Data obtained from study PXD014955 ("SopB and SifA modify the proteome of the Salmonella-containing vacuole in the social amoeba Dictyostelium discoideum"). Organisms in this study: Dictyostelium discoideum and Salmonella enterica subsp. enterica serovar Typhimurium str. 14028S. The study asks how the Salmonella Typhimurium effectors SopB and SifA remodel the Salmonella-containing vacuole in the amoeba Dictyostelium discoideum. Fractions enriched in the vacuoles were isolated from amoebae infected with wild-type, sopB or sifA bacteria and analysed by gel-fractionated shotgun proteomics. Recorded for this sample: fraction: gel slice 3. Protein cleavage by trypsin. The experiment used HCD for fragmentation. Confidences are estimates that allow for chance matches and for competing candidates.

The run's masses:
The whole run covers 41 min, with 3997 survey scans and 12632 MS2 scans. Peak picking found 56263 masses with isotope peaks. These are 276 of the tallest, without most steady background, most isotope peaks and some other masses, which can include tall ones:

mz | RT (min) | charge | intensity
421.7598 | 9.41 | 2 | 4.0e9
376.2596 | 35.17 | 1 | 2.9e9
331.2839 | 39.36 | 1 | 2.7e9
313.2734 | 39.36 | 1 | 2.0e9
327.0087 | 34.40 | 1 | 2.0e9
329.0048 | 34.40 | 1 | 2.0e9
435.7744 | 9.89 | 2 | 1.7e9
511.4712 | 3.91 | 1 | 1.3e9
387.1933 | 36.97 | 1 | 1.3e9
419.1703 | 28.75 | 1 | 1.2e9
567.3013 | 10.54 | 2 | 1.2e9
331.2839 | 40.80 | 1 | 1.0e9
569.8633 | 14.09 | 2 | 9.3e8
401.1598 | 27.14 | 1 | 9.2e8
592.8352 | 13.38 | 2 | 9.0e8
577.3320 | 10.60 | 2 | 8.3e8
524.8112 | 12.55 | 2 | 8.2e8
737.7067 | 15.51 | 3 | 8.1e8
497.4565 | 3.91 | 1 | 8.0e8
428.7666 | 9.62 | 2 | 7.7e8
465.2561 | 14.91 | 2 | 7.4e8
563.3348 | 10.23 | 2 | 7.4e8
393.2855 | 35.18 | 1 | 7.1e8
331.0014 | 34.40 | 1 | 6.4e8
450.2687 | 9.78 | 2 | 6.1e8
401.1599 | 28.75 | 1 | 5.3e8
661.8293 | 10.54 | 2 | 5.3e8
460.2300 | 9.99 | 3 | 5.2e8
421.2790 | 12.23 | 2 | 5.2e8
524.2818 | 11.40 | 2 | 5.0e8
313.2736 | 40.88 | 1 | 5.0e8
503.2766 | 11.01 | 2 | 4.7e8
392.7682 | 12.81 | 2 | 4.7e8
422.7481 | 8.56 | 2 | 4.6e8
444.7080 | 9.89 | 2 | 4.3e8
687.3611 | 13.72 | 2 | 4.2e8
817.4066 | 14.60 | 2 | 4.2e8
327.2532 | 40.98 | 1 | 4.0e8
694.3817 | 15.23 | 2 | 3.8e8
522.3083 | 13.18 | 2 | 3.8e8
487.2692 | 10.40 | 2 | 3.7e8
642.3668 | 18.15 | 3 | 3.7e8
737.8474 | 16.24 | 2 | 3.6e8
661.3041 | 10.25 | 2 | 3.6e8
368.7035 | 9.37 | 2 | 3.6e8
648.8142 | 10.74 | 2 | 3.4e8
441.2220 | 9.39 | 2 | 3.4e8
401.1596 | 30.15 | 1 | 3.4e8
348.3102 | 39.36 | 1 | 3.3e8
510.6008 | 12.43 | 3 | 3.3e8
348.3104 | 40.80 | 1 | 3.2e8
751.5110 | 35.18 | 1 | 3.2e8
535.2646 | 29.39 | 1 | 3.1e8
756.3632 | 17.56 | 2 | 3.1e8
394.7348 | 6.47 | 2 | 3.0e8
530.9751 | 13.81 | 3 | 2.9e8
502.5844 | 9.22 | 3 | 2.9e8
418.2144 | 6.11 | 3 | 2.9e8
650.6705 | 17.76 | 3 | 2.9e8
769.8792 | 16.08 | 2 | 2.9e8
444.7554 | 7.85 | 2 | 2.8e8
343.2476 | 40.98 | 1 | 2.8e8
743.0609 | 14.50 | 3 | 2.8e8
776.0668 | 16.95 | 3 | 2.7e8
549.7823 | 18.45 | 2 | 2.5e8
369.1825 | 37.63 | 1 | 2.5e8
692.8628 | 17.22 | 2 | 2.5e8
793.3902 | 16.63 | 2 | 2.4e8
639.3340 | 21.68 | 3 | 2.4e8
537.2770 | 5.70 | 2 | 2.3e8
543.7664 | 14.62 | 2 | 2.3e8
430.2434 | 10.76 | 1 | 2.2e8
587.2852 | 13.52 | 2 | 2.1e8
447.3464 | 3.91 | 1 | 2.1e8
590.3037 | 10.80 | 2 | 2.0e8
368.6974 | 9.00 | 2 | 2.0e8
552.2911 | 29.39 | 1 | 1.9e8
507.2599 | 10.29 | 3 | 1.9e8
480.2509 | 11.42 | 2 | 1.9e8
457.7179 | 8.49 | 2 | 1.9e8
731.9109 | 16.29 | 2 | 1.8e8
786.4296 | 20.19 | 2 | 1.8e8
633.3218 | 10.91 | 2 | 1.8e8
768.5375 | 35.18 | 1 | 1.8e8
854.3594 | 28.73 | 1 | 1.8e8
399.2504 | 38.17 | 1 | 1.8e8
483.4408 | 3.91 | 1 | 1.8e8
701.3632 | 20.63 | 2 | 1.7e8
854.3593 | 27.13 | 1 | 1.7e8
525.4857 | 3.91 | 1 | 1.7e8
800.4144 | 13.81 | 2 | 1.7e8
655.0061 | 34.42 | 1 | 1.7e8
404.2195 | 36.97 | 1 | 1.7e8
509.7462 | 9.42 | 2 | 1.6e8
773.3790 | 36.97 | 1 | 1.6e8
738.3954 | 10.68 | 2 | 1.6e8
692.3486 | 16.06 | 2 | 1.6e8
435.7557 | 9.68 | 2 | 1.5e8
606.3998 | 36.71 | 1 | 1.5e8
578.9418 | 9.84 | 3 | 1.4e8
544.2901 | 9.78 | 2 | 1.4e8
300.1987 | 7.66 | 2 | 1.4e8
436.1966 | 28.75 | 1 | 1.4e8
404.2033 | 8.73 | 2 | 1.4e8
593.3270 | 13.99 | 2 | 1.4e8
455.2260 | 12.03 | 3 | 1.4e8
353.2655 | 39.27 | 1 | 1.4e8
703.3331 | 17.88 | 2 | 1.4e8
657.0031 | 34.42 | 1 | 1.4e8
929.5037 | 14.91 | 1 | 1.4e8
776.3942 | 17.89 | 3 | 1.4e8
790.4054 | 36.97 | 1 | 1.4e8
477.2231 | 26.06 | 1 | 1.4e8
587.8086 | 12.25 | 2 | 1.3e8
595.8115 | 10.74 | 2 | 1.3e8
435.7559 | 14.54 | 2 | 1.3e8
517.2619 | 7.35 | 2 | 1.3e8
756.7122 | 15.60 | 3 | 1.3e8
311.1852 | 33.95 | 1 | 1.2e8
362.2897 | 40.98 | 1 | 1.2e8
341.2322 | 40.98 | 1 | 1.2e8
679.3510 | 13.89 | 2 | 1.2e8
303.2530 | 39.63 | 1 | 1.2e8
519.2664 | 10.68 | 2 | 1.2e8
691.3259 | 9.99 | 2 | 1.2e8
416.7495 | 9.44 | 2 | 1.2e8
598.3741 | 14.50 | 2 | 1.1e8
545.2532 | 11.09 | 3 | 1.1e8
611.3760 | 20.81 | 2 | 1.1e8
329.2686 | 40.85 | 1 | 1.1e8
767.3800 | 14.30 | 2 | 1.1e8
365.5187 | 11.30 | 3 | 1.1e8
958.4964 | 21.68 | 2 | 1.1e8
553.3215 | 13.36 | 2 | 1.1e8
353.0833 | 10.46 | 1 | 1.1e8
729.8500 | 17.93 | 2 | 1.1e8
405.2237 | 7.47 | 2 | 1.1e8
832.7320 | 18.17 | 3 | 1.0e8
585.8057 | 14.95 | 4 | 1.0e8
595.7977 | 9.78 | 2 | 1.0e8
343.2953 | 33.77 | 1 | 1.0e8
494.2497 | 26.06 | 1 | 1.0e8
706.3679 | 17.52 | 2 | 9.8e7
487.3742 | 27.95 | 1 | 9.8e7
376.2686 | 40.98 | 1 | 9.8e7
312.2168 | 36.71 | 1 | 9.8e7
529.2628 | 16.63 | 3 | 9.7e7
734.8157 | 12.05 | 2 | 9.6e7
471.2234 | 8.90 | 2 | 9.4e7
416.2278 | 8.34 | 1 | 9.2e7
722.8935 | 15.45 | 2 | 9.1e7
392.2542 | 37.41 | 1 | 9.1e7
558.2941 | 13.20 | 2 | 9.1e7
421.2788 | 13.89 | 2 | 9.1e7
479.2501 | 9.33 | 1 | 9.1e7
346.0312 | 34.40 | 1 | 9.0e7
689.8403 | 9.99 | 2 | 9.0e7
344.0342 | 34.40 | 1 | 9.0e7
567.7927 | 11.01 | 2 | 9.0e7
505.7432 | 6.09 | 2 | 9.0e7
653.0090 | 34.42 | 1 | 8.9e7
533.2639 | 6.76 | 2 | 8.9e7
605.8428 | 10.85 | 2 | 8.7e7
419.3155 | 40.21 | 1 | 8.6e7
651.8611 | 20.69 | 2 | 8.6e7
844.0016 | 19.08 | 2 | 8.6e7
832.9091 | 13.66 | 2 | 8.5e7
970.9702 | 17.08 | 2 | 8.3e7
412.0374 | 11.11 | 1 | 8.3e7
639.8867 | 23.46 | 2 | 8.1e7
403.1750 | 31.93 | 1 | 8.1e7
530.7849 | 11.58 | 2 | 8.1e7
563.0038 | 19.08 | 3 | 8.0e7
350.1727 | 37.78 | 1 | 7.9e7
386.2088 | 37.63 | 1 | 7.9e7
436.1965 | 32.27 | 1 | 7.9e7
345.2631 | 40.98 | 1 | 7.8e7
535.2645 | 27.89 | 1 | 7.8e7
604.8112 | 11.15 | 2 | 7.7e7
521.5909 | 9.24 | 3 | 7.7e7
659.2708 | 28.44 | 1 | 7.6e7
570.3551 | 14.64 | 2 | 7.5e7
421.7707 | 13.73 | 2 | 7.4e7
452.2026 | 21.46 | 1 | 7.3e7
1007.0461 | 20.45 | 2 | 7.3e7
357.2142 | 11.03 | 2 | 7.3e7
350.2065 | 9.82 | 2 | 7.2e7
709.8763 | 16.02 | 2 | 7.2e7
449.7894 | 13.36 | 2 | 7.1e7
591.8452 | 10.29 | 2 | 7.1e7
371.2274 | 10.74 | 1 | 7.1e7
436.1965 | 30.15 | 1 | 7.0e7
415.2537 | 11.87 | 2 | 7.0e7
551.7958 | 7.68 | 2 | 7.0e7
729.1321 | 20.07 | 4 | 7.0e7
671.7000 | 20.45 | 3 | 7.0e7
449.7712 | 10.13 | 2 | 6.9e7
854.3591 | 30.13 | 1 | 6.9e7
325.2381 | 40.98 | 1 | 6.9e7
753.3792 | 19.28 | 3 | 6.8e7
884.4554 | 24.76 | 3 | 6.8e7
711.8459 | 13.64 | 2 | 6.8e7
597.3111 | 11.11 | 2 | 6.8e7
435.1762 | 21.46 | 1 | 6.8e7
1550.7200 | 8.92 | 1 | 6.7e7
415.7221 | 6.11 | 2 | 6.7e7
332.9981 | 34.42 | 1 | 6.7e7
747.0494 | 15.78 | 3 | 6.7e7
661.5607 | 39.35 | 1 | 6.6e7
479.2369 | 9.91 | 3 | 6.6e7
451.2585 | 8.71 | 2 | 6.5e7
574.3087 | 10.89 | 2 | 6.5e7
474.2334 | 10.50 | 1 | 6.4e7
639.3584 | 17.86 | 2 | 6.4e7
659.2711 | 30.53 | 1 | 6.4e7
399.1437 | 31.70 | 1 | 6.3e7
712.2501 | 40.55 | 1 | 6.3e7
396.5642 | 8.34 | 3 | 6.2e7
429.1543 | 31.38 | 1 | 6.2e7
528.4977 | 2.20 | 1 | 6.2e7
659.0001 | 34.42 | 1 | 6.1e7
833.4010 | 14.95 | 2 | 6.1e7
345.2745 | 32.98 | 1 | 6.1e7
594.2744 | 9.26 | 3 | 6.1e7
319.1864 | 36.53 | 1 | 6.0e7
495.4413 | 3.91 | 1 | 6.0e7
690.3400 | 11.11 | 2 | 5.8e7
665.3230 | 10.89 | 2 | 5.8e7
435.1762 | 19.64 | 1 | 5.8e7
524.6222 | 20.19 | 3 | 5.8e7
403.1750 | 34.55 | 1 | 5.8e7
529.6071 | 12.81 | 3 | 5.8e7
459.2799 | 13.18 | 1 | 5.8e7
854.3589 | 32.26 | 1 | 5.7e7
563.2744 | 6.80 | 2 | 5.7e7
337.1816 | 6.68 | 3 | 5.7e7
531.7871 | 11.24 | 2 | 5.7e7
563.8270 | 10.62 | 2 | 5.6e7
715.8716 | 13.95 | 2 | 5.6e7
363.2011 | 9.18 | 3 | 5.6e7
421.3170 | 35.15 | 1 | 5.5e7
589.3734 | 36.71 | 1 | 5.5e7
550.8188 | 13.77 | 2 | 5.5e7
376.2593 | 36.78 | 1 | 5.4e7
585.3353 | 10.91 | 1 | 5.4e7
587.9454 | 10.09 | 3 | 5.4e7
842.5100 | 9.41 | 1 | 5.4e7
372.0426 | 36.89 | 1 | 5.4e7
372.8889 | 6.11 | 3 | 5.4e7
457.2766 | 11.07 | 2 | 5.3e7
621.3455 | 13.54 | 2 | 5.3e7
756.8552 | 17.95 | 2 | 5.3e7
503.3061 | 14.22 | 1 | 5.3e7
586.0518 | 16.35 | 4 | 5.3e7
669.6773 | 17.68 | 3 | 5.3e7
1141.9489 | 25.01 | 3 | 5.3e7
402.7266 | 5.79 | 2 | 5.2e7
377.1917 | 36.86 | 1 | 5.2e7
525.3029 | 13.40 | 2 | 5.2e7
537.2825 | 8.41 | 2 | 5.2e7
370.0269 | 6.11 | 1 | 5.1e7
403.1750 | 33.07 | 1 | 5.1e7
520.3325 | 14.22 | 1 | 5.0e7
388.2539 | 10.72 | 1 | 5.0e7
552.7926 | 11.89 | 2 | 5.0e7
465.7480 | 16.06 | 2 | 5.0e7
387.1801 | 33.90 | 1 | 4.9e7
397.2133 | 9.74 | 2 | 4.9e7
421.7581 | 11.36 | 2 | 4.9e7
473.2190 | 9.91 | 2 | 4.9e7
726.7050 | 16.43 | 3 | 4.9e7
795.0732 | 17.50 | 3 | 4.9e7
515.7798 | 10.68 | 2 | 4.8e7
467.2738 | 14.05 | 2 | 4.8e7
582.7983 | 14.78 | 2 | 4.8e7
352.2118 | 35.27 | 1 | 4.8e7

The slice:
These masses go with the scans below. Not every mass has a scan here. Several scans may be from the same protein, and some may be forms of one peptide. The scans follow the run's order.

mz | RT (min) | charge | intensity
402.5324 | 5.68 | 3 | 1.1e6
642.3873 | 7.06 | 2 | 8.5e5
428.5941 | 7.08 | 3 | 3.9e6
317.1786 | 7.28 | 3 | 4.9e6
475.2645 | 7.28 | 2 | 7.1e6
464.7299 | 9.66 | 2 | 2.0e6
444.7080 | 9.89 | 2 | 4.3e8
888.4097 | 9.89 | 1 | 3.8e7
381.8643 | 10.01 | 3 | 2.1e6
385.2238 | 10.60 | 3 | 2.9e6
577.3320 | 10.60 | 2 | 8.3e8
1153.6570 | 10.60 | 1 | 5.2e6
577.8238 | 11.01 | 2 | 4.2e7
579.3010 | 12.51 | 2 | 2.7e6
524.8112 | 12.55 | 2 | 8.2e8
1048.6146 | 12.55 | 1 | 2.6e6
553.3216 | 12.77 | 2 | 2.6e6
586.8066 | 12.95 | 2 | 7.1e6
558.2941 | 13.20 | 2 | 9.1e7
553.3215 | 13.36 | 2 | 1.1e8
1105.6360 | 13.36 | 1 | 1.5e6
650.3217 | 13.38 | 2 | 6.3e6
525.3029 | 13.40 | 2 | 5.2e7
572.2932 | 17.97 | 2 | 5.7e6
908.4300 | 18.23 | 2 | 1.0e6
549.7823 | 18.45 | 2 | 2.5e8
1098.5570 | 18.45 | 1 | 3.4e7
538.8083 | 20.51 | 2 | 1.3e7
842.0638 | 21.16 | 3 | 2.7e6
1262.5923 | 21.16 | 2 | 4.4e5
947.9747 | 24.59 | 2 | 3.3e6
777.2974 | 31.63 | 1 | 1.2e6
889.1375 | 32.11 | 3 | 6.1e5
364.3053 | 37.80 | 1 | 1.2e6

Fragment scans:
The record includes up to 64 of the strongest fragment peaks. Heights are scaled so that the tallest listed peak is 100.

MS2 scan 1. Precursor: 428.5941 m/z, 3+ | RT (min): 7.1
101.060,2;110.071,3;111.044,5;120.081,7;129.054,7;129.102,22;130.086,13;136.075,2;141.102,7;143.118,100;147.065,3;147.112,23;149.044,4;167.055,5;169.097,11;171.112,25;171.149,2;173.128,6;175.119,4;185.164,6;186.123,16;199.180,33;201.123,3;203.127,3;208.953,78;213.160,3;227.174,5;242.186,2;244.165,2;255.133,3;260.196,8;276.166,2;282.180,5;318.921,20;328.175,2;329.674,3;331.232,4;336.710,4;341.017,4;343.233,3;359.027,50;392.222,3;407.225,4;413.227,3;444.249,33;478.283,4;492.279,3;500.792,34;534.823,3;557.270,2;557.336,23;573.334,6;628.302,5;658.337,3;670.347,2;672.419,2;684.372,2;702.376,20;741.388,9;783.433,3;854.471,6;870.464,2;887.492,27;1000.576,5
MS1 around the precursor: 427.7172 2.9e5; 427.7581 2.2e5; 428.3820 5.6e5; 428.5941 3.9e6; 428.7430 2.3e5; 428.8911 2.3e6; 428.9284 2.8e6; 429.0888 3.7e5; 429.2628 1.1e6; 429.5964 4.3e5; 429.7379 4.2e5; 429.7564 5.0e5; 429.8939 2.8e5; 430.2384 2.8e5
Candidate peptides:
  AVIIK(+57.02)ENQALK (more likely than not)
  AVIIKE(+57.02)NQALK (less likely)
Peak labels, assuming the first:
y1-18: 129.102
y1-17: 130.086
a2: 143.118
y1: 147.112
b2: 171.112
internal-VI-28: 185.164
internal-II-28: 199.180
internal-VI: 213.160
internal-II: 227.174
y2-18: 242.186
y2: 260.196
y3: 331.232
y7(2+): 444.249
y8-17(2+): 492.279
y8(2+): 500.792
internal-K(+57.02)ENQ: 557.270
y9(2+): 557.336
y5: 573.334
y6-18: 684.372
y6: 702.376
y7-17: 870.464
y7: 887.492
y8: 1000.576

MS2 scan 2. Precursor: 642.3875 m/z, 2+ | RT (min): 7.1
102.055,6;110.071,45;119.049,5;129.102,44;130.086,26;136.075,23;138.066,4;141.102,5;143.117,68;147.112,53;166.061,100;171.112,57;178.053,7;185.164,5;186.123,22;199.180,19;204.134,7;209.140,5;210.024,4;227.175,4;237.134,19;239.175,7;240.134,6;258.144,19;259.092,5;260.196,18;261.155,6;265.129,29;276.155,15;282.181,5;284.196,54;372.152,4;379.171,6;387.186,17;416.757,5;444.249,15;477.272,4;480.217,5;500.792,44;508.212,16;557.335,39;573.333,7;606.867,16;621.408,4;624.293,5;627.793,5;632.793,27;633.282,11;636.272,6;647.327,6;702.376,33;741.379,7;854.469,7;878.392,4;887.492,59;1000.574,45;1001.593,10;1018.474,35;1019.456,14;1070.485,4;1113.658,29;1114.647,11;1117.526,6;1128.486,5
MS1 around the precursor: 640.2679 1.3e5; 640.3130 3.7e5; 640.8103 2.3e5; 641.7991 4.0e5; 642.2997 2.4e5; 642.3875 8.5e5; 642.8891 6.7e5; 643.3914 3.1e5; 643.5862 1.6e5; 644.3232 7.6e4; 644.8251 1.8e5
Candidate peptides:
  AVIIK(+57.02)ENQALK (more likely than not)
  AVIIKE(+57.02)NQALK (less likely)
Peak labels, assuming the first:
imm E: 102.055
y1-18: 129.102
y1-17: 130.086
a2: 143.117
y1: 147.112
b2: 171.112
internal-II-28: 199.180
internal-II: 227.175
y2: 260.196
b3: 284.196
internal-ENQ: 372.152
y7(2+): 444.249
b8(2+): 477.272
y8(2+): 500.792
y9(2+): 557.335
y5: 573.333
y10(2+): 606.867
y6: 702.376
y7: 887.492
y8: 1000.574
y9: 1113.658

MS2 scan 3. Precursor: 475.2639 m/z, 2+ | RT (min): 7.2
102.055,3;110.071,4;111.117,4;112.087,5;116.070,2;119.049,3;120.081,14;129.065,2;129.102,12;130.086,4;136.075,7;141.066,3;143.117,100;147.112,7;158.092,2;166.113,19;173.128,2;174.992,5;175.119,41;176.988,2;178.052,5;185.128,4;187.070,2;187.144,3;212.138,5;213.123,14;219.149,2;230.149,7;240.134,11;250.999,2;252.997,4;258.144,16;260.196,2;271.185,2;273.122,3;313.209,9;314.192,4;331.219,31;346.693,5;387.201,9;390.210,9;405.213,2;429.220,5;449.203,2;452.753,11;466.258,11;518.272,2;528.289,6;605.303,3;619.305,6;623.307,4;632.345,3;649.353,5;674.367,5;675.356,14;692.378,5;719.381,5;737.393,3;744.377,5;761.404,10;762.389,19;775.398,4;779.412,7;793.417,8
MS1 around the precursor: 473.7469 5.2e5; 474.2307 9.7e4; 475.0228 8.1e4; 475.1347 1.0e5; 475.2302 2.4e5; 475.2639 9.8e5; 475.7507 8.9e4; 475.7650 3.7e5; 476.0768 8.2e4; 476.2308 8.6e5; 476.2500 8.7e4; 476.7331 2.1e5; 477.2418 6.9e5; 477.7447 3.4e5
Candidate peptides:
  (+57.02)-LSFVDRR (highly likely)
Peak labels:
imm R-17: 112.087
imm F: 120.081
a1: 143.117
y1-17: 158.092
y1: 175.119
a2: 230.149
b2-18: 240.134
b2: 258.144
y2-18: 313.209
y2-17: 314.192
y2: 331.219
y5(2+): 346.693
b3-18: 387.201
y6(2+): 390.210
b3: 405.213
y3-17: 429.220
internal-SFVD: 449.203
precursor-18(2+): 466.258
internal-FVDR: 518.272
y4-17: 528.289
b5: 619.305
y5-18: 674.367
y5-17: 675.356
y5: 692.378
y6-18: 761.404
y6-17: 762.389
b6: 775.398
y6: 779.412

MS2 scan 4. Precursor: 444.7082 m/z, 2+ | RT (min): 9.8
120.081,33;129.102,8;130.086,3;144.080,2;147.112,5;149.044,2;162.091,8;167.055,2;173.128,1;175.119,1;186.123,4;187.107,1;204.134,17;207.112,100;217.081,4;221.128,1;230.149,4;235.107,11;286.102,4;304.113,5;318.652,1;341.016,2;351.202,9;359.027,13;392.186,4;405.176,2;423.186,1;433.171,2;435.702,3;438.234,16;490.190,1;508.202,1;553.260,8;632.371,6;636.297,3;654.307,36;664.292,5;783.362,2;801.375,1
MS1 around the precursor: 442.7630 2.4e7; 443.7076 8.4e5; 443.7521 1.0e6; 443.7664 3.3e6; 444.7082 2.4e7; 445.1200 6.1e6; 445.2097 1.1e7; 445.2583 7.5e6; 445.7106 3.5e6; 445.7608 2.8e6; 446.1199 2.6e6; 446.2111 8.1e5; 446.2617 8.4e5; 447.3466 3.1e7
Candidate peptides:
  SFTDSFGK (almost certain)
Peak labels:
imm F: 120.081
y1-18: 129.102
y1-17: 130.086
y1: 147.112
y2-18: 186.123
y2-17: 187.107
y2: 204.134
a2: 207.112
internal-TD: 217.081
b2: 235.107
internal-TDS-18: 286.102
internal-TDS: 304.113
y6-18(2+): 318.652
y3: 351.202
y7-18(2+): 392.186
b4-18: 433.171
precursor-18(2+): 435.702
y4: 438.234
y5: 553.260
y6-18: 636.297
y6: 654.307
y7-18: 783.362
y7: 801.375

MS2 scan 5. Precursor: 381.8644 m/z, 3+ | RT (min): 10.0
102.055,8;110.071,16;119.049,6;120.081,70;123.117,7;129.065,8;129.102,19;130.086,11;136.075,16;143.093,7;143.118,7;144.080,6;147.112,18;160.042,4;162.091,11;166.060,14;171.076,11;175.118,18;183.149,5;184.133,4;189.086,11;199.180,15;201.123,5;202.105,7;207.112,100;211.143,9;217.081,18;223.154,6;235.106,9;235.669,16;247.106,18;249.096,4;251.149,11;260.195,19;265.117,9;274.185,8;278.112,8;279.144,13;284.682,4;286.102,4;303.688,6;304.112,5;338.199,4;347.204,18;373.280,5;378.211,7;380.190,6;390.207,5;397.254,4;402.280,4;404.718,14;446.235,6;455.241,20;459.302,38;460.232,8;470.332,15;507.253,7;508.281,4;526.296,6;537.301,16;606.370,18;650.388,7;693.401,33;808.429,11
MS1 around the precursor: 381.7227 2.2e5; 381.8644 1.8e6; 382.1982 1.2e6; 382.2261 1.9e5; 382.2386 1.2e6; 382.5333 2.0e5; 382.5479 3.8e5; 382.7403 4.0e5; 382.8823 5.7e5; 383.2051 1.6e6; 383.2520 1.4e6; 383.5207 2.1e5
Relative to scan 4, the neutral mass is about 255.17 Da heavier. Shared peaks include scan 4's b2. Moved by the same mass: that scan's y1 to 402.280 (y3 here), y2 to 459.302 (y4 here), y3 to 606.370 (y5 here), y4 to 693.401 (y6 here), y5 to 808.429 (y7 here).
Candidate peptides:
  SFTDSFGKVR (almost certain)
Peak labels:
imm F: 120.081
y1: 175.118
internal-TD-28: 189.086
a2: 207.112
internal-TD: 217.081
b2: 235.106
y2: 274.185
internal-TDS-18: 286.102
y5(2+): 303.688
internal-TDS: 304.112
y6-18(2+): 338.199
y6(2+): 347.204
y3: 402.280
y7(2+): 404.718
y8-18(2+): 446.235
y8(2+): 455.241
y4: 459.302
y5: 606.370
y6: 693.401
y7: 808.429

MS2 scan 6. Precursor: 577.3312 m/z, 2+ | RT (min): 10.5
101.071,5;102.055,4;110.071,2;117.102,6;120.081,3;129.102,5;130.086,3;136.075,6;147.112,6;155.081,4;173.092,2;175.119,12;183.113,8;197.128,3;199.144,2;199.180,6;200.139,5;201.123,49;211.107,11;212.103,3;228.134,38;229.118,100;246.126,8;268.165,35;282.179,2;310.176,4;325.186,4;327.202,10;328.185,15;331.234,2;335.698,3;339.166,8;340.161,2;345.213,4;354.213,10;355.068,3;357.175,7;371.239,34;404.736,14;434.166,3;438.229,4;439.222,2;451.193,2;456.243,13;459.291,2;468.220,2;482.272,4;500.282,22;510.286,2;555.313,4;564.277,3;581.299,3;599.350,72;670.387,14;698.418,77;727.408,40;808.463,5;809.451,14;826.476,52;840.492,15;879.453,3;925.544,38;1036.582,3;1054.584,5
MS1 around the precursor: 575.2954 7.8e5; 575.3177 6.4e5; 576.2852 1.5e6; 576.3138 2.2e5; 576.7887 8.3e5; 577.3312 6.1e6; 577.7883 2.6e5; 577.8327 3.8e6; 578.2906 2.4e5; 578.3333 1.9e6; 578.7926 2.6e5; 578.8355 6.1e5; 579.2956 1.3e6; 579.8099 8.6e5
Candidate peptides:
  VEVQVVEPVR (almost certain)
Peak labels:
imm Q: 101.071
imm E: 102.055
y1: 175.119
internal-PV: 197.128
internal-VV: 199.144
internal-VQ-28: 200.139
a2: 201.123
b2-18: 211.107
internal-VQ: 228.134
b2: 229.118
b3-18: 310.176
internal-VQV: 327.202
b3: 328.185
internal-EVQ-18: 339.166
y3-17: 354.213
internal-EVQ: 357.175
y3: 371.239
y7-18(2+): 404.736
b4-18: 438.229
b4-17: 439.222
b4: 456.243
y4-18: 482.272
y4: 500.282
b5: 555.313
y5: 599.350
y6: 698.418
y7-18: 808.463
y7-17: 809.451
y7: 826.476
y8: 925.544
y9-18: 1036.582
y9: 1054.584

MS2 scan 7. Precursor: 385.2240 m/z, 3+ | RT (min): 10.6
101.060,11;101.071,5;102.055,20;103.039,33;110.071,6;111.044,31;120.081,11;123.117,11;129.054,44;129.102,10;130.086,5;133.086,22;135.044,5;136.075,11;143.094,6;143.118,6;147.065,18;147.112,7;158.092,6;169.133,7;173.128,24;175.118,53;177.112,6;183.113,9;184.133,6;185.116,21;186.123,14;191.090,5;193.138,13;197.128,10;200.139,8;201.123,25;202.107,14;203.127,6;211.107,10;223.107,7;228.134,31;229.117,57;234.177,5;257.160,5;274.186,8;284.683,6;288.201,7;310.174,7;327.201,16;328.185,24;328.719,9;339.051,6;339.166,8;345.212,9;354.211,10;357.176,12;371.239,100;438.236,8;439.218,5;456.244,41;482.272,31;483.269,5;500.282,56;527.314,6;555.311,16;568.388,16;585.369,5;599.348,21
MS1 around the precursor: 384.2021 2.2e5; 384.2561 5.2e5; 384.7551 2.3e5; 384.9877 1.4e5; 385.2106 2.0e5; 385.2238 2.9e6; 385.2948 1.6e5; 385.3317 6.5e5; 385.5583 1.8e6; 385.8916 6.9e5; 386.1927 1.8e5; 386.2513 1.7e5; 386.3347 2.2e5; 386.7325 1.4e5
Same neutral mass as scan 6, at another charge and at about the same time. The peaks in common include that scan's b2, b3, b4, b5, y1, y3, y4 and y5.
Candidate peptides:
  VEVQVVEPVR (almost certain)
Peak labels:
imm Q: 101.071
imm E: 102.055
y1-17: 158.092
internal-PV-28: 169.133
y1: 175.118
y3(2+): 186.123
internal-PV: 197.128
internal-VQ-28: 200.139
a2: 201.123
b2-18: 211.107
internal-VQ: 228.134
b2: 229.117
y2-17: 257.160
y2: 274.186
b3-18: 310.174
internal-VQV: 327.201
b3: 328.185
internal-EVQ-18: 339.166
y3-17: 354.211
internal-EVQ: 357.176
y3: 371.239
b4-18: 438.236
b4-17: 439.218
b4: 456.244
y4-18: 482.272
y4: 500.282
a5: 527.314
b5: 555.311
y5: 599.348

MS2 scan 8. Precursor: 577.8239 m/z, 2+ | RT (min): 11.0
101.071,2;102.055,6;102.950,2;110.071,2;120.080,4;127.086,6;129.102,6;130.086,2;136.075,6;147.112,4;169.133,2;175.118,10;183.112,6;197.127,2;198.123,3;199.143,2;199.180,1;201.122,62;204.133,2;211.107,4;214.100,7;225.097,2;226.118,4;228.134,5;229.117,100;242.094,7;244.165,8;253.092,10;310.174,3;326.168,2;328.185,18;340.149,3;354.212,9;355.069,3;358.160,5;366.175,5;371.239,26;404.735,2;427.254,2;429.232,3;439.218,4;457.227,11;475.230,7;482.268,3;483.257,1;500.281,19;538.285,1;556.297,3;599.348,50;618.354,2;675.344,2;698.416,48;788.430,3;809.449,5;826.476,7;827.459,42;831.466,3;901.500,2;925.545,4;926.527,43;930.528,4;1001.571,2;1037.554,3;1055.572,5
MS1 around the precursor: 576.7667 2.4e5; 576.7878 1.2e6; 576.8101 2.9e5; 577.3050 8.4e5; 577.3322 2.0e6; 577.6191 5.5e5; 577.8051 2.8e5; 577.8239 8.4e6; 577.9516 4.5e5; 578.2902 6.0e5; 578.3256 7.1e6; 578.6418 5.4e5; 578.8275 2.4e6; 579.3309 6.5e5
Relative to scan 7, the neutral mass is about 0.98 Da heavier. Shared peaks include scan 7's b2, b3, y1, y3, y4 and y5. Shifted by that mass: scan 7's b4 to 457.227, b5 to 556.297.
Candidate peptides:
  VEVQ(+0.98)VVEPVR (almost certain)
Peak labels:
imm E: 102.055
internal-PV-28: 169.133
y1: 175.118
internal-PV: 197.127
internal-VV: 199.143
a2: 201.122
b2-18: 211.107
b2: 229.117
b3-18: 310.174
internal-VEP: 326.168
b3: 328.185
internal-EVQ(+0.98)-18: 340.149
y3-17: 354.212
internal-EVQ(+0.98): 358.160
y3: 371.239
internal-VQ(+0.98)VV: 427.254
a4: 429.232
b4-18: 439.218
b4: 457.227
y4-18: 482.268
y4-17: 483.257
y4: 500.281
b5-18: 538.285
b5: 556.297
y5: 599.348
y6: 698.416
y7-18: 809.449
y7: 827.459
y8: 926.527
y9-18: 1037.554
y9: 1055.572

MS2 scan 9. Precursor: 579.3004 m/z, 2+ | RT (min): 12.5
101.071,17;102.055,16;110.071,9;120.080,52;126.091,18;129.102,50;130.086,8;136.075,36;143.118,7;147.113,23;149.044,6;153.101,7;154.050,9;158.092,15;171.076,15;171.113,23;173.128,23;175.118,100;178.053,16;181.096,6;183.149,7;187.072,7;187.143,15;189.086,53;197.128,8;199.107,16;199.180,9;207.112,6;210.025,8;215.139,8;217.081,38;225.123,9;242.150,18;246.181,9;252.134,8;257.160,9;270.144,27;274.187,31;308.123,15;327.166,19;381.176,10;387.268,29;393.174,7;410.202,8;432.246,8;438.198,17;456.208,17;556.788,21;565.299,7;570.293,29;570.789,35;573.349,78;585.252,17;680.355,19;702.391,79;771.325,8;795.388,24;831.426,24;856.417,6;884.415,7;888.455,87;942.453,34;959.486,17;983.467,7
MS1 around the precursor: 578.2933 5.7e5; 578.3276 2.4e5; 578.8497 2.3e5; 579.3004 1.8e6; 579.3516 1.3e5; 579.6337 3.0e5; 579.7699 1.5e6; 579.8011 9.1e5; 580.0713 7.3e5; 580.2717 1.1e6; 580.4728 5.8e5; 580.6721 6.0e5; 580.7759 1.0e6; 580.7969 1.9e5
Candidate peptides:
  (+42.01)-QVGEEWLVR (highly likely)
Peak labels:
imm Q: 101.071
imm E: 102.055
y1-17: 158.092
b1: 171.076
y1: 175.118
internal-GE: 187.072
a2: 242.150
b2-18: 252.134
y2-17: 257.160
b2: 270.144
y2: 274.187
b3: 327.166
y3: 387.268
b4-18: 438.198
b4: 456.208
precursor-18(2+): 570.293
precursor-17(2+): 570.789
y4: 573.349
b5: 585.252
y5: 702.391
b6: 771.325
y6: 831.426
a7: 856.417
b7: 884.415
y7: 888.455

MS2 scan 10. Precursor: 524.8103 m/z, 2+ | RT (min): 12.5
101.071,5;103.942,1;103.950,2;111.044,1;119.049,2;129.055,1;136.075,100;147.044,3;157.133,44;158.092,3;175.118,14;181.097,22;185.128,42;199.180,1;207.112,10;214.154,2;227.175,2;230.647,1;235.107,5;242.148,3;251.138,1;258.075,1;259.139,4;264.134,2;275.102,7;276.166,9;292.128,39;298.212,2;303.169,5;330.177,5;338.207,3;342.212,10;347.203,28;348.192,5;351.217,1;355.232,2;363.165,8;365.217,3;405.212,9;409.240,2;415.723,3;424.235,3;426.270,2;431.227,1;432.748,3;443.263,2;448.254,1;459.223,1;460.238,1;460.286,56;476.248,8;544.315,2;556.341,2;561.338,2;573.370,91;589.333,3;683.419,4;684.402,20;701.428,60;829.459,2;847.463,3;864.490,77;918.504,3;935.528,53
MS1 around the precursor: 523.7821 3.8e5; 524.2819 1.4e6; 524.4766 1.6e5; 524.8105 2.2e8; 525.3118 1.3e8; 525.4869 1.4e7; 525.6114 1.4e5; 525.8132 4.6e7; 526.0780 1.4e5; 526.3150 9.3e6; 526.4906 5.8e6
Candidate peptides:
  IAYQLLATR (almost certain)
Peak labels:
imm Q: 101.071
imm Y: 136.075
a2: 157.133
y1-17: 158.092
y1: 175.118
b2: 185.128
internal-LL-28: 199.180
internal-AY-28: 207.112
internal-QL-28: 214.154
internal-LL: 227.175
y4(2+): 230.647
internal-AY: 235.107
internal-QL: 242.148
y2-17: 259.139
internal-YQ-28: 264.134
y2: 276.166
internal-YQ: 292.128
internal-LLA: 298.212
b3-18: 330.177
y6-18(2+): 342.212
y3: 347.203
b3: 348.192
y6(2+): 351.217
internal-QLL: 355.232
internal-AYQ: 363.165
internal-YQL: 405.212
y7-17(2+): 424.235
internal-QLLA: 426.270
y7(2+): 432.748
y4-17: 443.263
a4: 448.254
b4-17: 459.223
y4: 460.286
b4: 476.248
y5-17: 556.341
a5: 561.338
y5: 573.370
b5: 589.333
y6-18: 683.419
b6-18: 684.402
y6: 701.428
y7-17: 847.463
y7: 864.490
y8-17: 918.504
y8: 935.528

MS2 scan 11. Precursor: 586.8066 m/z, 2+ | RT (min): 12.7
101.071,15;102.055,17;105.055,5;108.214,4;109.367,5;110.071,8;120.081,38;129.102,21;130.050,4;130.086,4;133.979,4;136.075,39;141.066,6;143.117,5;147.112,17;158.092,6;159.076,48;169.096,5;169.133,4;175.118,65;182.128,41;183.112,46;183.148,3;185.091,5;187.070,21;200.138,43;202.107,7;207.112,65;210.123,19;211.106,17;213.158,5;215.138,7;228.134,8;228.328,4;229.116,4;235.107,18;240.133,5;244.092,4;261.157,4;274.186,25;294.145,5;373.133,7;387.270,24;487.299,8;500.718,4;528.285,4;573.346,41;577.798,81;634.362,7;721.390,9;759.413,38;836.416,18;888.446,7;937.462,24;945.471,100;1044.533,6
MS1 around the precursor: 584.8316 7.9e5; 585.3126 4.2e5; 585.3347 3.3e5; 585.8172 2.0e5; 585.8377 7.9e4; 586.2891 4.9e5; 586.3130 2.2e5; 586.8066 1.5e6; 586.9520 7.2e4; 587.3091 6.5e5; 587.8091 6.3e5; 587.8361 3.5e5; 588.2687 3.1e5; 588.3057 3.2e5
Against scan 9, the neutral mass is about 15.01 Da heavier. The peaks in common include scan 9's y1, y2, y3 and y4.
Candidate peptides:
  QVGEE(+57.02)WLVR (more likely than not)
Peak labels:
a1: 101.071
imm E: 102.055
y1-17: 158.092
internal-GE-28: 159.076
y1: 175.118
internal-GE: 187.070
a2: 200.138
b2-18: 210.123
b2-17: 211.106
internal-LV: 213.158
b2: 228.134
y2: 274.186
internal-GEE(+57.02): 373.133
y3: 387.270
y4: 573.346
precursor-18(2+): 577.798
y5: 759.413
y6: 888.446
y7: 945.471
y8: 1044.533

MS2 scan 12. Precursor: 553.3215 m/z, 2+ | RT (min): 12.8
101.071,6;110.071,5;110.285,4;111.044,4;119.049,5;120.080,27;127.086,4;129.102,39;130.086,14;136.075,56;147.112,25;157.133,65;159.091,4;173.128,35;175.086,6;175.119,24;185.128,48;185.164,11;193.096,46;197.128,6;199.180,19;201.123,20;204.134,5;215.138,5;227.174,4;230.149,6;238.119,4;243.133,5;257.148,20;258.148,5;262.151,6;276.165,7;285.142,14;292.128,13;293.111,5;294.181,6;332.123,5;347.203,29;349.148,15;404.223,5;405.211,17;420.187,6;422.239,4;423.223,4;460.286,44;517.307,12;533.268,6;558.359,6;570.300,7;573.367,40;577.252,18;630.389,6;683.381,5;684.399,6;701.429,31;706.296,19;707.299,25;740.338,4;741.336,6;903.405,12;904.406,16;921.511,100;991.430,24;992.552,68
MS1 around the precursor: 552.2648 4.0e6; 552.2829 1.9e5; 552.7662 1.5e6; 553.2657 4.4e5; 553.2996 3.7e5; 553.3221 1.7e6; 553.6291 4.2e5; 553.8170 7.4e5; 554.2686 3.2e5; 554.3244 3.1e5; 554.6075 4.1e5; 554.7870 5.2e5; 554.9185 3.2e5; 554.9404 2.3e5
Candidate peptides: unknown

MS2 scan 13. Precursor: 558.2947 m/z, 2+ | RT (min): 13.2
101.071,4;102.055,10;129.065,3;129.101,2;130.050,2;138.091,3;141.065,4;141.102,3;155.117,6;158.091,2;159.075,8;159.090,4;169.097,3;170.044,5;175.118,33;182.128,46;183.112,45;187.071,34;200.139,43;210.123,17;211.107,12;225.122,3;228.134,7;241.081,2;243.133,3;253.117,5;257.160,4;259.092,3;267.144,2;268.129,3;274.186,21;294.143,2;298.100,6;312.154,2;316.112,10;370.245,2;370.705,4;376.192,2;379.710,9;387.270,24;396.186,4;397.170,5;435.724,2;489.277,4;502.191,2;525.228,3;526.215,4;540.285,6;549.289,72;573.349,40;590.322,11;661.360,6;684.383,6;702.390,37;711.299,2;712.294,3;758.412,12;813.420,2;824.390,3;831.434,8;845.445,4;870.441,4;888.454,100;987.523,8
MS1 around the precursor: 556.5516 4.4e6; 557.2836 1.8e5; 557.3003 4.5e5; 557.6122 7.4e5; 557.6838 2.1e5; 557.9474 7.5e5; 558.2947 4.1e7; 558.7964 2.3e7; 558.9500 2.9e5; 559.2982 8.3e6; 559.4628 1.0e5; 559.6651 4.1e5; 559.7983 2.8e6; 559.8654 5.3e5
Against scan 9, this peptide measures about 42.01 Da lighter. The peaks in common include scan 9's y1, y2, y3, y4, y5, y6 and y7. Shifted by that mass: scan 9's b2 to 228.134.
Candidate peptides:
  QVGEEWLVR (almost certain)
Peak labels:
a1: 101.071
imm E: 102.055
y1-17: 158.091
internal-GE-28: 159.075
imm W: 159.090
y1: 175.118
internal-GE: 187.071
a2: 200.139
b2-18: 210.123
b2-17: 211.107
b2: 228.134
internal-EE-18: 241.081
a3: 257.160
internal-EE: 259.092
b3-18: 267.144
b3-17: 268.129
y2: 274.186
internal-GEE-18: 298.100
internal-GEE: 316.112
y3-17: 370.245
y3: 387.270
b4-18: 396.186
b4-17: 397.170
y7-18(2+): 435.724
internal-GEEW: 502.191
b5-18: 525.228
b5-17: 526.215
precursor-18(2+): 549.289
y4: 573.349
y5-18: 684.383
y5: 702.390
b6-17: 712.294
y6-18: 813.420
b7-18: 824.390
y6: 831.434
y7-18: 870.441
y7: 888.454
y8: 987.523

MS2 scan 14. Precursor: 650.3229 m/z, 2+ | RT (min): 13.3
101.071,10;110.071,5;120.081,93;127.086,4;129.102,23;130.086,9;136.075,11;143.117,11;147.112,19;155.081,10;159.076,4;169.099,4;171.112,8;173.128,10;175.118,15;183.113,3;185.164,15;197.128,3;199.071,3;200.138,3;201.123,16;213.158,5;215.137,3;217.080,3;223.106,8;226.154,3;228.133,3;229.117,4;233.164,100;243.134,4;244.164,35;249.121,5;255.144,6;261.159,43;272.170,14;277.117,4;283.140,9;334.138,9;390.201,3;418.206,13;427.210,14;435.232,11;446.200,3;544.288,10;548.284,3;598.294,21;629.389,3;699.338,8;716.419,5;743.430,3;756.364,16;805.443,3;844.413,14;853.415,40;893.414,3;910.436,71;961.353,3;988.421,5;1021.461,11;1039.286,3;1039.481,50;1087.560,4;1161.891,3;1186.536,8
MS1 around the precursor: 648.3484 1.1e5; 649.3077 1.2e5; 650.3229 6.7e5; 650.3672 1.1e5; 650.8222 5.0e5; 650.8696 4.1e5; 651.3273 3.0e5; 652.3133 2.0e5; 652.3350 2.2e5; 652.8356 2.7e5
Candidate peptides:
  LFEGPGTYYPR (almost certain)
Peak labels:
imm F: 120.081
internal-GP-28: 127.086
imm Y: 136.075
internal-GP: 155.081
internal-GT: 159.076
y1: 175.118
a2: 233.164
internal-FE-28: 249.121
y2-17: 255.144
b2: 261.159
y2: 272.170
internal-FE: 277.117
internal-FEG: 334.138
b3: 390.201
y3-17: 418.206
y7(2+): 427.210
y3: 435.232
y4: 598.294
y5: 699.338
y6: 756.364
y7: 853.415
y8-17: 893.414
y8: 910.436
y9-18: 1021.461
y9: 1039.481
y10: 1186.536

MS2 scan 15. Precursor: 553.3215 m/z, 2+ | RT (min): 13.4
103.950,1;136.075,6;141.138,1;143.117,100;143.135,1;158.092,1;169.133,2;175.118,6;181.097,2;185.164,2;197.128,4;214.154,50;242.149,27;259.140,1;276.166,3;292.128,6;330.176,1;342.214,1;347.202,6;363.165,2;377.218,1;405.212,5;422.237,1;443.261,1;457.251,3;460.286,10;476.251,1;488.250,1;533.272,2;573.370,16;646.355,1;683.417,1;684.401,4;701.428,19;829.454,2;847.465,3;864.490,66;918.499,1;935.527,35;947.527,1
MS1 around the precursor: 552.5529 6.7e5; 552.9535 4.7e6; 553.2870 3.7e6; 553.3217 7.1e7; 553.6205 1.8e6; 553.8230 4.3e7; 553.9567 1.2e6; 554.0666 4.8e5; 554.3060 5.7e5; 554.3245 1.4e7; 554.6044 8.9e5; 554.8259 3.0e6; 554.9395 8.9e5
Compared with scan 10, this peptide measures about 57.02 Da heavier. Recurring here: that scan's y1, y2, y3, y4, y5, y6, y7 and y8. Shifted by that mass: that scan's b2 to 242.149, b3 to 405.212, b4 to 533.272, b5 to 646.355.
Candidate peptides:
  (+57.02)-IAYQLLATR (highly likely)
Peak labels:
imm Y: 136.075
a1: 143.117
y1-17: 158.092
y1: 175.118
a2: 214.154
b2: 242.149
y2-17: 259.140
y2: 276.166
internal-YQ: 292.128
y3-17: 330.176
y6-18(2+): 342.214
y3: 347.202
internal-AYQ: 363.165
a3: 377.218
b3: 405.212
y4-17: 443.261
y4: 460.286
internal-AYQL: 476.251
b4: 533.272
y5: 573.370
b5: 646.355
y6-18: 683.417
y6-17: 684.401
y6: 701.428
y7-17: 847.465
y7: 864.490
y8-17: 918.499
y8: 935.527

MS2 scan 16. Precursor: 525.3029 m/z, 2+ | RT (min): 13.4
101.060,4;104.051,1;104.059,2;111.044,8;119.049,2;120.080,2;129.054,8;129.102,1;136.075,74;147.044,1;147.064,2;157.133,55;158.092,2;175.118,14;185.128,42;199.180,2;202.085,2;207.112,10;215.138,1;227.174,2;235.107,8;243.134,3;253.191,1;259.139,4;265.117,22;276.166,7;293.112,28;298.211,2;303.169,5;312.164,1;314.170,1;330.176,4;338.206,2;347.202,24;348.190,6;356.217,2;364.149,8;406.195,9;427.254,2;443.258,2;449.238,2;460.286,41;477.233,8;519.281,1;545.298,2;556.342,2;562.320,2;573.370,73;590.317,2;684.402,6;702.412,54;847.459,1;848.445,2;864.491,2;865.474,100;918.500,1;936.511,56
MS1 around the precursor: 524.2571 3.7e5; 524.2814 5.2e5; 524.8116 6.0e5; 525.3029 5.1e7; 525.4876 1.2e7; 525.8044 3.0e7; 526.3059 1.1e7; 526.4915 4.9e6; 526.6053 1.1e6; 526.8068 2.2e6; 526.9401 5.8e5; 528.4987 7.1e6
Against scan 10, the neutral mass is about 0.99 Da heavier. Recurring here: that scan's b2, b3, y1, y2, y3, y4 and y5. Moved by the same mass: scan 10's b4 to 477.233, b5 to 590.317, y6 to 702.412, y7 to 865.474, y8 to 936.511.
Candidate peptides:
  IAYQ(+0.98)LLATR (almost certain)
Peak labels:
imm Y: 136.075
a2: 157.133
y1-17: 158.092
y1: 175.118
b2: 185.128
internal-LL-28: 199.180
internal-AY-28: 207.112
internal-Q(+0.98)L-28: 215.138
internal-LL: 227.174
internal-AY: 235.107
internal-Q(+0.98)L: 243.134
y2-17: 259.139
internal-YQ(+0.98)-28: 265.117
y2: 276.166
internal-YQ(+0.98): 293.112
internal-LLA: 298.211
b3-18: 330.176
y3: 347.202
b3: 348.190
internal-Q(+0.98)LL: 356.217
internal-AYQ(+0.98): 364.149
internal-YQ(+0.98)L: 406.195
internal-Q(+0.98)LLA: 427.254
y4-17: 443.258
a4: 449.238
y4: 460.286
b4: 477.233
internal-YQ(+0.98)LL: 519.281
y5-17: 556.342
a5: 562.320
y5: 573.370
b5: 590.317
y6-18: 684.402
y6: 702.412
y7-18: 847.459
y7-17: 848.445
y7: 865.474
y8-18: 918.500
y8: 936.511

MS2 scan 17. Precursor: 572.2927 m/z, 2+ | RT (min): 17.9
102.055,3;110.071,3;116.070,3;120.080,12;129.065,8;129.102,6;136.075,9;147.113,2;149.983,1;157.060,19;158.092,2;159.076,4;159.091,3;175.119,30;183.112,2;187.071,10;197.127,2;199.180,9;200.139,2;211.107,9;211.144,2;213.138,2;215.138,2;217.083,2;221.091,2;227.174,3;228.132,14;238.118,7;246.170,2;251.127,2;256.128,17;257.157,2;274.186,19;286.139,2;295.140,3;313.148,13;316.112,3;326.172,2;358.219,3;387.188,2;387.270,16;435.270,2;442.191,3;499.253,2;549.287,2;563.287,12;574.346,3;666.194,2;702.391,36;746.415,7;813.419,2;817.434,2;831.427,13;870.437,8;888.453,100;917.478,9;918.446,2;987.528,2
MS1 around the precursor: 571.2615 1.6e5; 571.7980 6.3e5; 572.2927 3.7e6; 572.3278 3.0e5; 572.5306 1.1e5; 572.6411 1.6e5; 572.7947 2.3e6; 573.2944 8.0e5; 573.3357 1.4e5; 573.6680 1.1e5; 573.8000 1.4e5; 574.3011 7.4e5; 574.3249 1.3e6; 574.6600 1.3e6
Compared with scan 13, this peptide measures about 28.00 Da heavier. Recurring here: that scan's y1, y2, y3, y5, y6, y7 and y8. Shifted by that mass: scan 13's b2 to 256.128.
Candidate peptides:
  (+27.99)-QVGEEWLVR (highly likely)
Peak labels:
imm E: 102.055
a1: 129.065
b1: 157.060
y1-17: 158.092
internal-GE-28: 159.076
imm W: 159.091
y1: 175.119
internal-GE: 187.071
a2: 228.132
b2-18: 238.118
b2: 256.128
y2-17: 257.157
y2: 274.186
internal-VGE: 286.139
b3-18: 295.140
b3: 313.148
internal-GEE: 316.112
y3: 387.270
b4: 442.191
precursor-18(2+): 563.287
y5: 702.391
y6-18: 813.419
y6: 831.427
y7-18: 870.437
y7: 888.453
y8: 987.528

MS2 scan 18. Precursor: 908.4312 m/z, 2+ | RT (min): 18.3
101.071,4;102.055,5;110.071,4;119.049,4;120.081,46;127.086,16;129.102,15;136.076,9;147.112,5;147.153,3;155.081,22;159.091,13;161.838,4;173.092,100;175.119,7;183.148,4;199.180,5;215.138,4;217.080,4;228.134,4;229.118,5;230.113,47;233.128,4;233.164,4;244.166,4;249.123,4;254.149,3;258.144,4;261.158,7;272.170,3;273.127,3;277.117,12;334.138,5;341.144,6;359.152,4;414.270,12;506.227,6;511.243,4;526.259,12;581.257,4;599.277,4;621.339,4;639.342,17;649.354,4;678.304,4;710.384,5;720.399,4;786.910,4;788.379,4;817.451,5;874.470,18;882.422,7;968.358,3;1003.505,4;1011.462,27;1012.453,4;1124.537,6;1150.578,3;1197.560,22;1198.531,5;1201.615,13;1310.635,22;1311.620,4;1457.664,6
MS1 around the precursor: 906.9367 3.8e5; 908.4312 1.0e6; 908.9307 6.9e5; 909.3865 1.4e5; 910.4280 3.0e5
Candidate peptides:
  TTVSHIAGDEWLFEGPG (almost certain)
Peak labels:
imm E: 102.055
imm H: 110.071
imm F: 120.081
y2-18: 155.081
imm W: 159.091
y2: 173.092
y3: 230.113
internal-LF-28: 233.164
internal-FE-28: 249.123
internal-LF: 261.158
internal-FE: 277.117
internal-FEG: 334.138
y4-18: 341.144
y4: 359.152
y5: 506.227
b5: 526.259
b11(2+): 599.277
b6-18: 621.339
b6: 639.342
b7: 710.384
b9: 882.422
b10: 1011.462
b11: 1197.560
b12: 1310.635

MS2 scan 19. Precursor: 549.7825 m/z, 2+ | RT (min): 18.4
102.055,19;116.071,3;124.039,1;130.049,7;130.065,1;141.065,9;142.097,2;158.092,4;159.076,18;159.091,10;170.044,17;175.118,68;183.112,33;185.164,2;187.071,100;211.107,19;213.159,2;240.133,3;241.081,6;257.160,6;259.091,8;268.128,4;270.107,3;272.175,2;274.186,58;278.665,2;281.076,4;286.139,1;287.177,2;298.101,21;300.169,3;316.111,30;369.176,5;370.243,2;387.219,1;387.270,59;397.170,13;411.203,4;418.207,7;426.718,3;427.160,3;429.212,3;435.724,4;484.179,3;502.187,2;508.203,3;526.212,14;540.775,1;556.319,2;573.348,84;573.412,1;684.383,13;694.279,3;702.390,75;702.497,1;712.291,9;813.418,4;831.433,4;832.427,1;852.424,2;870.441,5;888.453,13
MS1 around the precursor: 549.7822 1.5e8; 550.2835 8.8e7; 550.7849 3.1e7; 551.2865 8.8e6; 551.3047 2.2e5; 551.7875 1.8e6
Relative to scan 13, this peptide measures about 17.02 Da lighter. Shared peaks include scan 13's y1, y2, y3, y4, y5, y6 and y7. Moved by the same mass: scan 13's b2 to 211.107.
Candidate peptides:
  (-17.03)-QVGEEWLVR (almost certain)
Peak labels:
imm E: 102.055
y1-17: 158.092
internal-GE-28: 159.076
imm W: 159.091
y1: 175.118
a2: 183.112
internal-LV-28: 185.164
internal-GE: 187.071
b2: 211.107
internal-LV: 213.159
a3: 240.133
internal-EE-18: 241.081
y2-17: 257.160
internal-EE: 259.091
b3: 268.128
internal-WL-28: 272.175
y2: 274.186
y4-17(2+): 278.665
internal-VGE: 286.139
y4(2+): 287.177
internal-GEE-18: 298.101
internal-WL: 300.169
internal-GEE: 316.111
a4: 369.176
y3-17: 370.243
y3: 387.270
b4: 397.170
internal-EWL-18: 411.203
internal-EWL: 429.212
y7-18(2+): 435.724
internal-GEEW: 502.187
b5-18: 508.203
b5: 526.212
precursor-18(2+): 540.775
y4-17: 556.319
y4: 573.348
y5-18: 684.383
b6-18: 694.279
y5: 702.390
b6: 712.291
y6-18: 813.418
y6: 831.433
y7-18: 870.441
y7: 888.453

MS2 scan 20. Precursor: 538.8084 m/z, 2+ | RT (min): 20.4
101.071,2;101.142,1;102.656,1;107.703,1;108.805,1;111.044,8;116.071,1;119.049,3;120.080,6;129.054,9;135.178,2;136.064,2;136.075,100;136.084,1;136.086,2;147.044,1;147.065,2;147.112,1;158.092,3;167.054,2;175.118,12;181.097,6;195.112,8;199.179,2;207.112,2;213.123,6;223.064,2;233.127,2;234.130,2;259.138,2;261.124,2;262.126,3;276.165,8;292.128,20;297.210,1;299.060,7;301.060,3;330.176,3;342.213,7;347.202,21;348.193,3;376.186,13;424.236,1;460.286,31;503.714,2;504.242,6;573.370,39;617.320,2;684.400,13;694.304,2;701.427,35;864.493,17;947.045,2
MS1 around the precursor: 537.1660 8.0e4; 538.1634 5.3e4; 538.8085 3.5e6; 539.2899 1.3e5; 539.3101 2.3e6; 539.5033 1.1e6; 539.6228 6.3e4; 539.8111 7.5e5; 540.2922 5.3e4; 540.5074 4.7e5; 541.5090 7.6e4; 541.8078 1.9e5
Compared with scan 10, this peptide measures about 28.00 Da heavier. The peaks in common include that scan's y1, y2, y3, y4, y5, y6 and y7. Shifted by that mass: scan 10's b2 to 213.123, b3 to 376.186, b4 to 504.242.
Candidate peptides:
  (+27.99)-IAYQLLATR (highly likely)
Peak labels:
imm Q: 101.071
imm Y: 136.075
y1-17: 158.092
y1: 175.118
b2-18: 195.112
b2: 213.123
y2-17: 259.138
y2: 276.165
internal-YQ: 292.128
y3-17: 330.176
y6-18(2+): 342.213
y3: 347.202
a3: 348.193
b3: 376.186
y7-17(2+): 424.236
y4: 460.286
b4: 504.242
y5: 573.370
y6-17: 684.400
y6: 701.427
y7: 864.493

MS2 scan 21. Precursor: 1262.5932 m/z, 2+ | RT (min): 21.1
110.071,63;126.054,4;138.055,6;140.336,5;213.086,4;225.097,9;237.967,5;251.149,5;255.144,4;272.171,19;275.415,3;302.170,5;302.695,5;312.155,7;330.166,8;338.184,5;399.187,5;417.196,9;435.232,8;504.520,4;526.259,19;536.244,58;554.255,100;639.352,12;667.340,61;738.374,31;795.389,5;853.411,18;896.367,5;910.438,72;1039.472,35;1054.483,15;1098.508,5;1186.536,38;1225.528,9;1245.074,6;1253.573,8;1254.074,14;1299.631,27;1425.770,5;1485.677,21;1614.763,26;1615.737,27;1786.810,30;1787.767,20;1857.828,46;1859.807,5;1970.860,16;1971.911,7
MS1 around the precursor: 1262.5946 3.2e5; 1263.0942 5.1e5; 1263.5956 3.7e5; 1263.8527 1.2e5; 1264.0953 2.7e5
Relative to scan 14, the neutral mass is about 1224.54 Da heavier. Shared peaks include scan 14's y2, y3, y7 and y10. Shifted by that mass: that scan's b2 to 1485.677 (b13 here), b3 to 1614.763 (b14 here).
Candidate peptides:
  (+27.99)-TTVSHIAGDEWLFEGPGTYYPR (highly likely)
Peak labels:
imm H: 110.071
b2-18: 213.086
internal-SH: 225.097
internal-HI: 251.149
y2-17: 255.144
y2: 272.171
a3: 302.170
b3-18: 312.155
b3: 330.166
b4-18: 399.187
b4: 417.196
y3: 435.232
a5: 526.259
b5-18: 536.244
b5: 554.255
b6: 667.340
b7: 738.374
b8: 795.389
y7: 853.411
b9: 910.438
b10: 1039.472
y18(2+): 1054.483
y10: 1186.536
b11: 1225.528
precursor-18(2+): 1253.573
precursor-17(2+): 1254.074
y11: 1299.631
b13: 1485.677
b14: 1614.763
y15: 1786.810
y16: 1857.828

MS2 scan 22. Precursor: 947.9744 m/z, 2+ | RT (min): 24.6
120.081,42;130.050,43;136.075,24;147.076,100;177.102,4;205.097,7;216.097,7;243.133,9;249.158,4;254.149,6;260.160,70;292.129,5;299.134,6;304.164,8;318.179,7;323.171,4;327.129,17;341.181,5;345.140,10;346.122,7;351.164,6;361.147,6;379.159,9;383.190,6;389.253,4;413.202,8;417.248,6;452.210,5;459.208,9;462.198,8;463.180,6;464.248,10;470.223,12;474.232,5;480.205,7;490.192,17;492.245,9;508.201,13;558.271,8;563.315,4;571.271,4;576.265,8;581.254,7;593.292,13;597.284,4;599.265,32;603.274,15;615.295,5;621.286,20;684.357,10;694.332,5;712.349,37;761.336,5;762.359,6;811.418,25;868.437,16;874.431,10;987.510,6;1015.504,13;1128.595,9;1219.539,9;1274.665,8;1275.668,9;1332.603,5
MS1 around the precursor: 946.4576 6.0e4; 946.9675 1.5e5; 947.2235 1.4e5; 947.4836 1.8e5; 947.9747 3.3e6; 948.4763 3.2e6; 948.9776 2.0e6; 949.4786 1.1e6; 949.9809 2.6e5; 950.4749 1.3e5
Candidate peptides:
  ESGAYLPGVSEEIVGFIQ (almost certain)
Peak labels:
imm F: 120.081
y1-17: 130.050
imm Y: 136.075
y1: 147.076
internal-GF-28: 177.102
internal-GF: 205.097
internal-SGA: 216.097
y2-17: 243.133
internal-PGV: 254.149
y2: 260.160
internal-GAY: 292.129
internal-VGF: 304.164
internal-GFI: 318.179
b4-18: 327.129
internal-PGVS: 341.181
b4: 345.140
internal-SEE: 346.122
internal-SGAY: 379.159
internal-IVGF: 417.248
internal-SEEI: 459.208
y4: 464.248
internal-PGVSE: 470.223
a5: 480.205
b5-18: 490.192
b5: 508.201
y5: 563.315
a6: 593.292
internal-PGVSEE: 599.265
b6-18: 603.274
b6: 621.286
b9: 874.431
b12: 1219.539
y12: 1274.665
y12 M+1: 1275.668

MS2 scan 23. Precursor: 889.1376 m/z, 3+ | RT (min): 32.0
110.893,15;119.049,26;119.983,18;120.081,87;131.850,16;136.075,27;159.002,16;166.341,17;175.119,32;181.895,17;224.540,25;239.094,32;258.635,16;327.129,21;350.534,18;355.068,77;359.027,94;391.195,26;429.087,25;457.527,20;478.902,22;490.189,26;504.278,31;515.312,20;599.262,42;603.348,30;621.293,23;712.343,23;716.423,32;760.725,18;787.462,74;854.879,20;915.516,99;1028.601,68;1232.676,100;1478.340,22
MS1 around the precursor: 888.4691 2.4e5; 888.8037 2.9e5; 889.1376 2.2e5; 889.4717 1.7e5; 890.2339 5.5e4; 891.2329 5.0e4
Candidate peptides:
  ESGAYLPGVSEEIVGFIQALVLTDR at M+2 (highly likely)
Peak labels:
imm F: 120.081
imm Y: 136.075
y1: 175.119
b4-18: 327.129
y3: 391.195
b5-18: 490.189
y4: 504.278
internal-PGVSEE: 599.262
y5: 603.348
b6: 621.293
y6: 716.423
y7: 787.462
y8: 915.516
y9: 1028.601
y11: 1232.676

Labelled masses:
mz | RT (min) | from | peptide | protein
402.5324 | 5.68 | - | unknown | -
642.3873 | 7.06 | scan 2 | AVIIK(+57.02)ENQALK (uncertain) | mvpB, if the peptide is right
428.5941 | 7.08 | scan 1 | AVIIK(+57.02)ENQALK (uncertain) | mvpB, if the peptide is right
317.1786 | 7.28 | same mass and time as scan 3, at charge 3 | (+57.02)-LSFVDRR | mvpB
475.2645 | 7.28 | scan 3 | (+57.02)-LSFVDRR | mvpB
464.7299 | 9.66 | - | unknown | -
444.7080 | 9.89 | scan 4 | SFTDSFGK | mvpB
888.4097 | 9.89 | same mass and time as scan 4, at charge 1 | SFTDSFGK | mvpB
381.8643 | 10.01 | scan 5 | SFTDSFGKVR | mvpB
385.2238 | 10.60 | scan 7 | VEVQVVEPVR | mvpB
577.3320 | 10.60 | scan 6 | VEVQVVEPVR | mvpB
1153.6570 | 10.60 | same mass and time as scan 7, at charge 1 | VEVQVVEPVR | mvpB
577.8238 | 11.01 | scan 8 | VEVQ(+0.98)VVEPVR | mvpB
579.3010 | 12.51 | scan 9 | (+42.01)-QVGEEWLVR | mvpB
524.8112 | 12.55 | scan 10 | IAYQLLATR | mvpB
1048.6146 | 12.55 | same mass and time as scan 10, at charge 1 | IAYQLLATR | mvpB
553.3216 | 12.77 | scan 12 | unknown | -
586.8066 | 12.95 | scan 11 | QVGEE(+57.02)WLVR (uncertain) | mvpB, if the peptide is right
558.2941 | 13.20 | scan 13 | QVGEEWLVR | mvpB
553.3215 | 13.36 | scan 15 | (+57.02)-IAYQLLATR | mvpB
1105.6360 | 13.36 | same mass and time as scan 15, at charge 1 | (+57.02)-IAYQLLATR | mvpB
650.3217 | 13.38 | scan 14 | LFEGPGTYYPR | mvpB
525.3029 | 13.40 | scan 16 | IAYQ(+0.98)LLATR | mvpB
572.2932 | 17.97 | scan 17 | (+27.99)-QVGEEWLVR | mvpB
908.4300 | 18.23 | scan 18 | TTVSHIAGDEWLFEGPG | mvpB
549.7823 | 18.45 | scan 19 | (-17.03)-QVGEEWLVR | mvpB
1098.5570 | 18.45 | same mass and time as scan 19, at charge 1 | (-17.03)-QVGEEWLVR | mvpB
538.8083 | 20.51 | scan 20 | (+27.99)-IAYQLLATR | mvpB
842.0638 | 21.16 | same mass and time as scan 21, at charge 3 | (+27.99)-TTVSHIAGDEWLFEGPGTYYPR | mvpB
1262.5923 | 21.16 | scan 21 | (+27.99)-TTVSHIAGDEWLFEGPGTYYPR | mvpB
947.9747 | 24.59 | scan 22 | ESGAYLPGVSEEIVGFIQ | mvpB
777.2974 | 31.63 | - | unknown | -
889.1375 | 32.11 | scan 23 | ESGAYLPGVSEEIVGFIQALVLTDR at M+2 | mvpB
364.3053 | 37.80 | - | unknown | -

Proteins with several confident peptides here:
- Scans 3, 4, 5, 6, 7, 8, 9, 10, 13, 14, 15, 16, 17, 18, 19, 20, 21, 22 and 23: 11 peptides of Major vault protein beta (mvpB, P54659). These scans cover residues 141-172, 188-194 and 199-251 of its 846 residues. Scans 1, 2 and 11 may belong here too.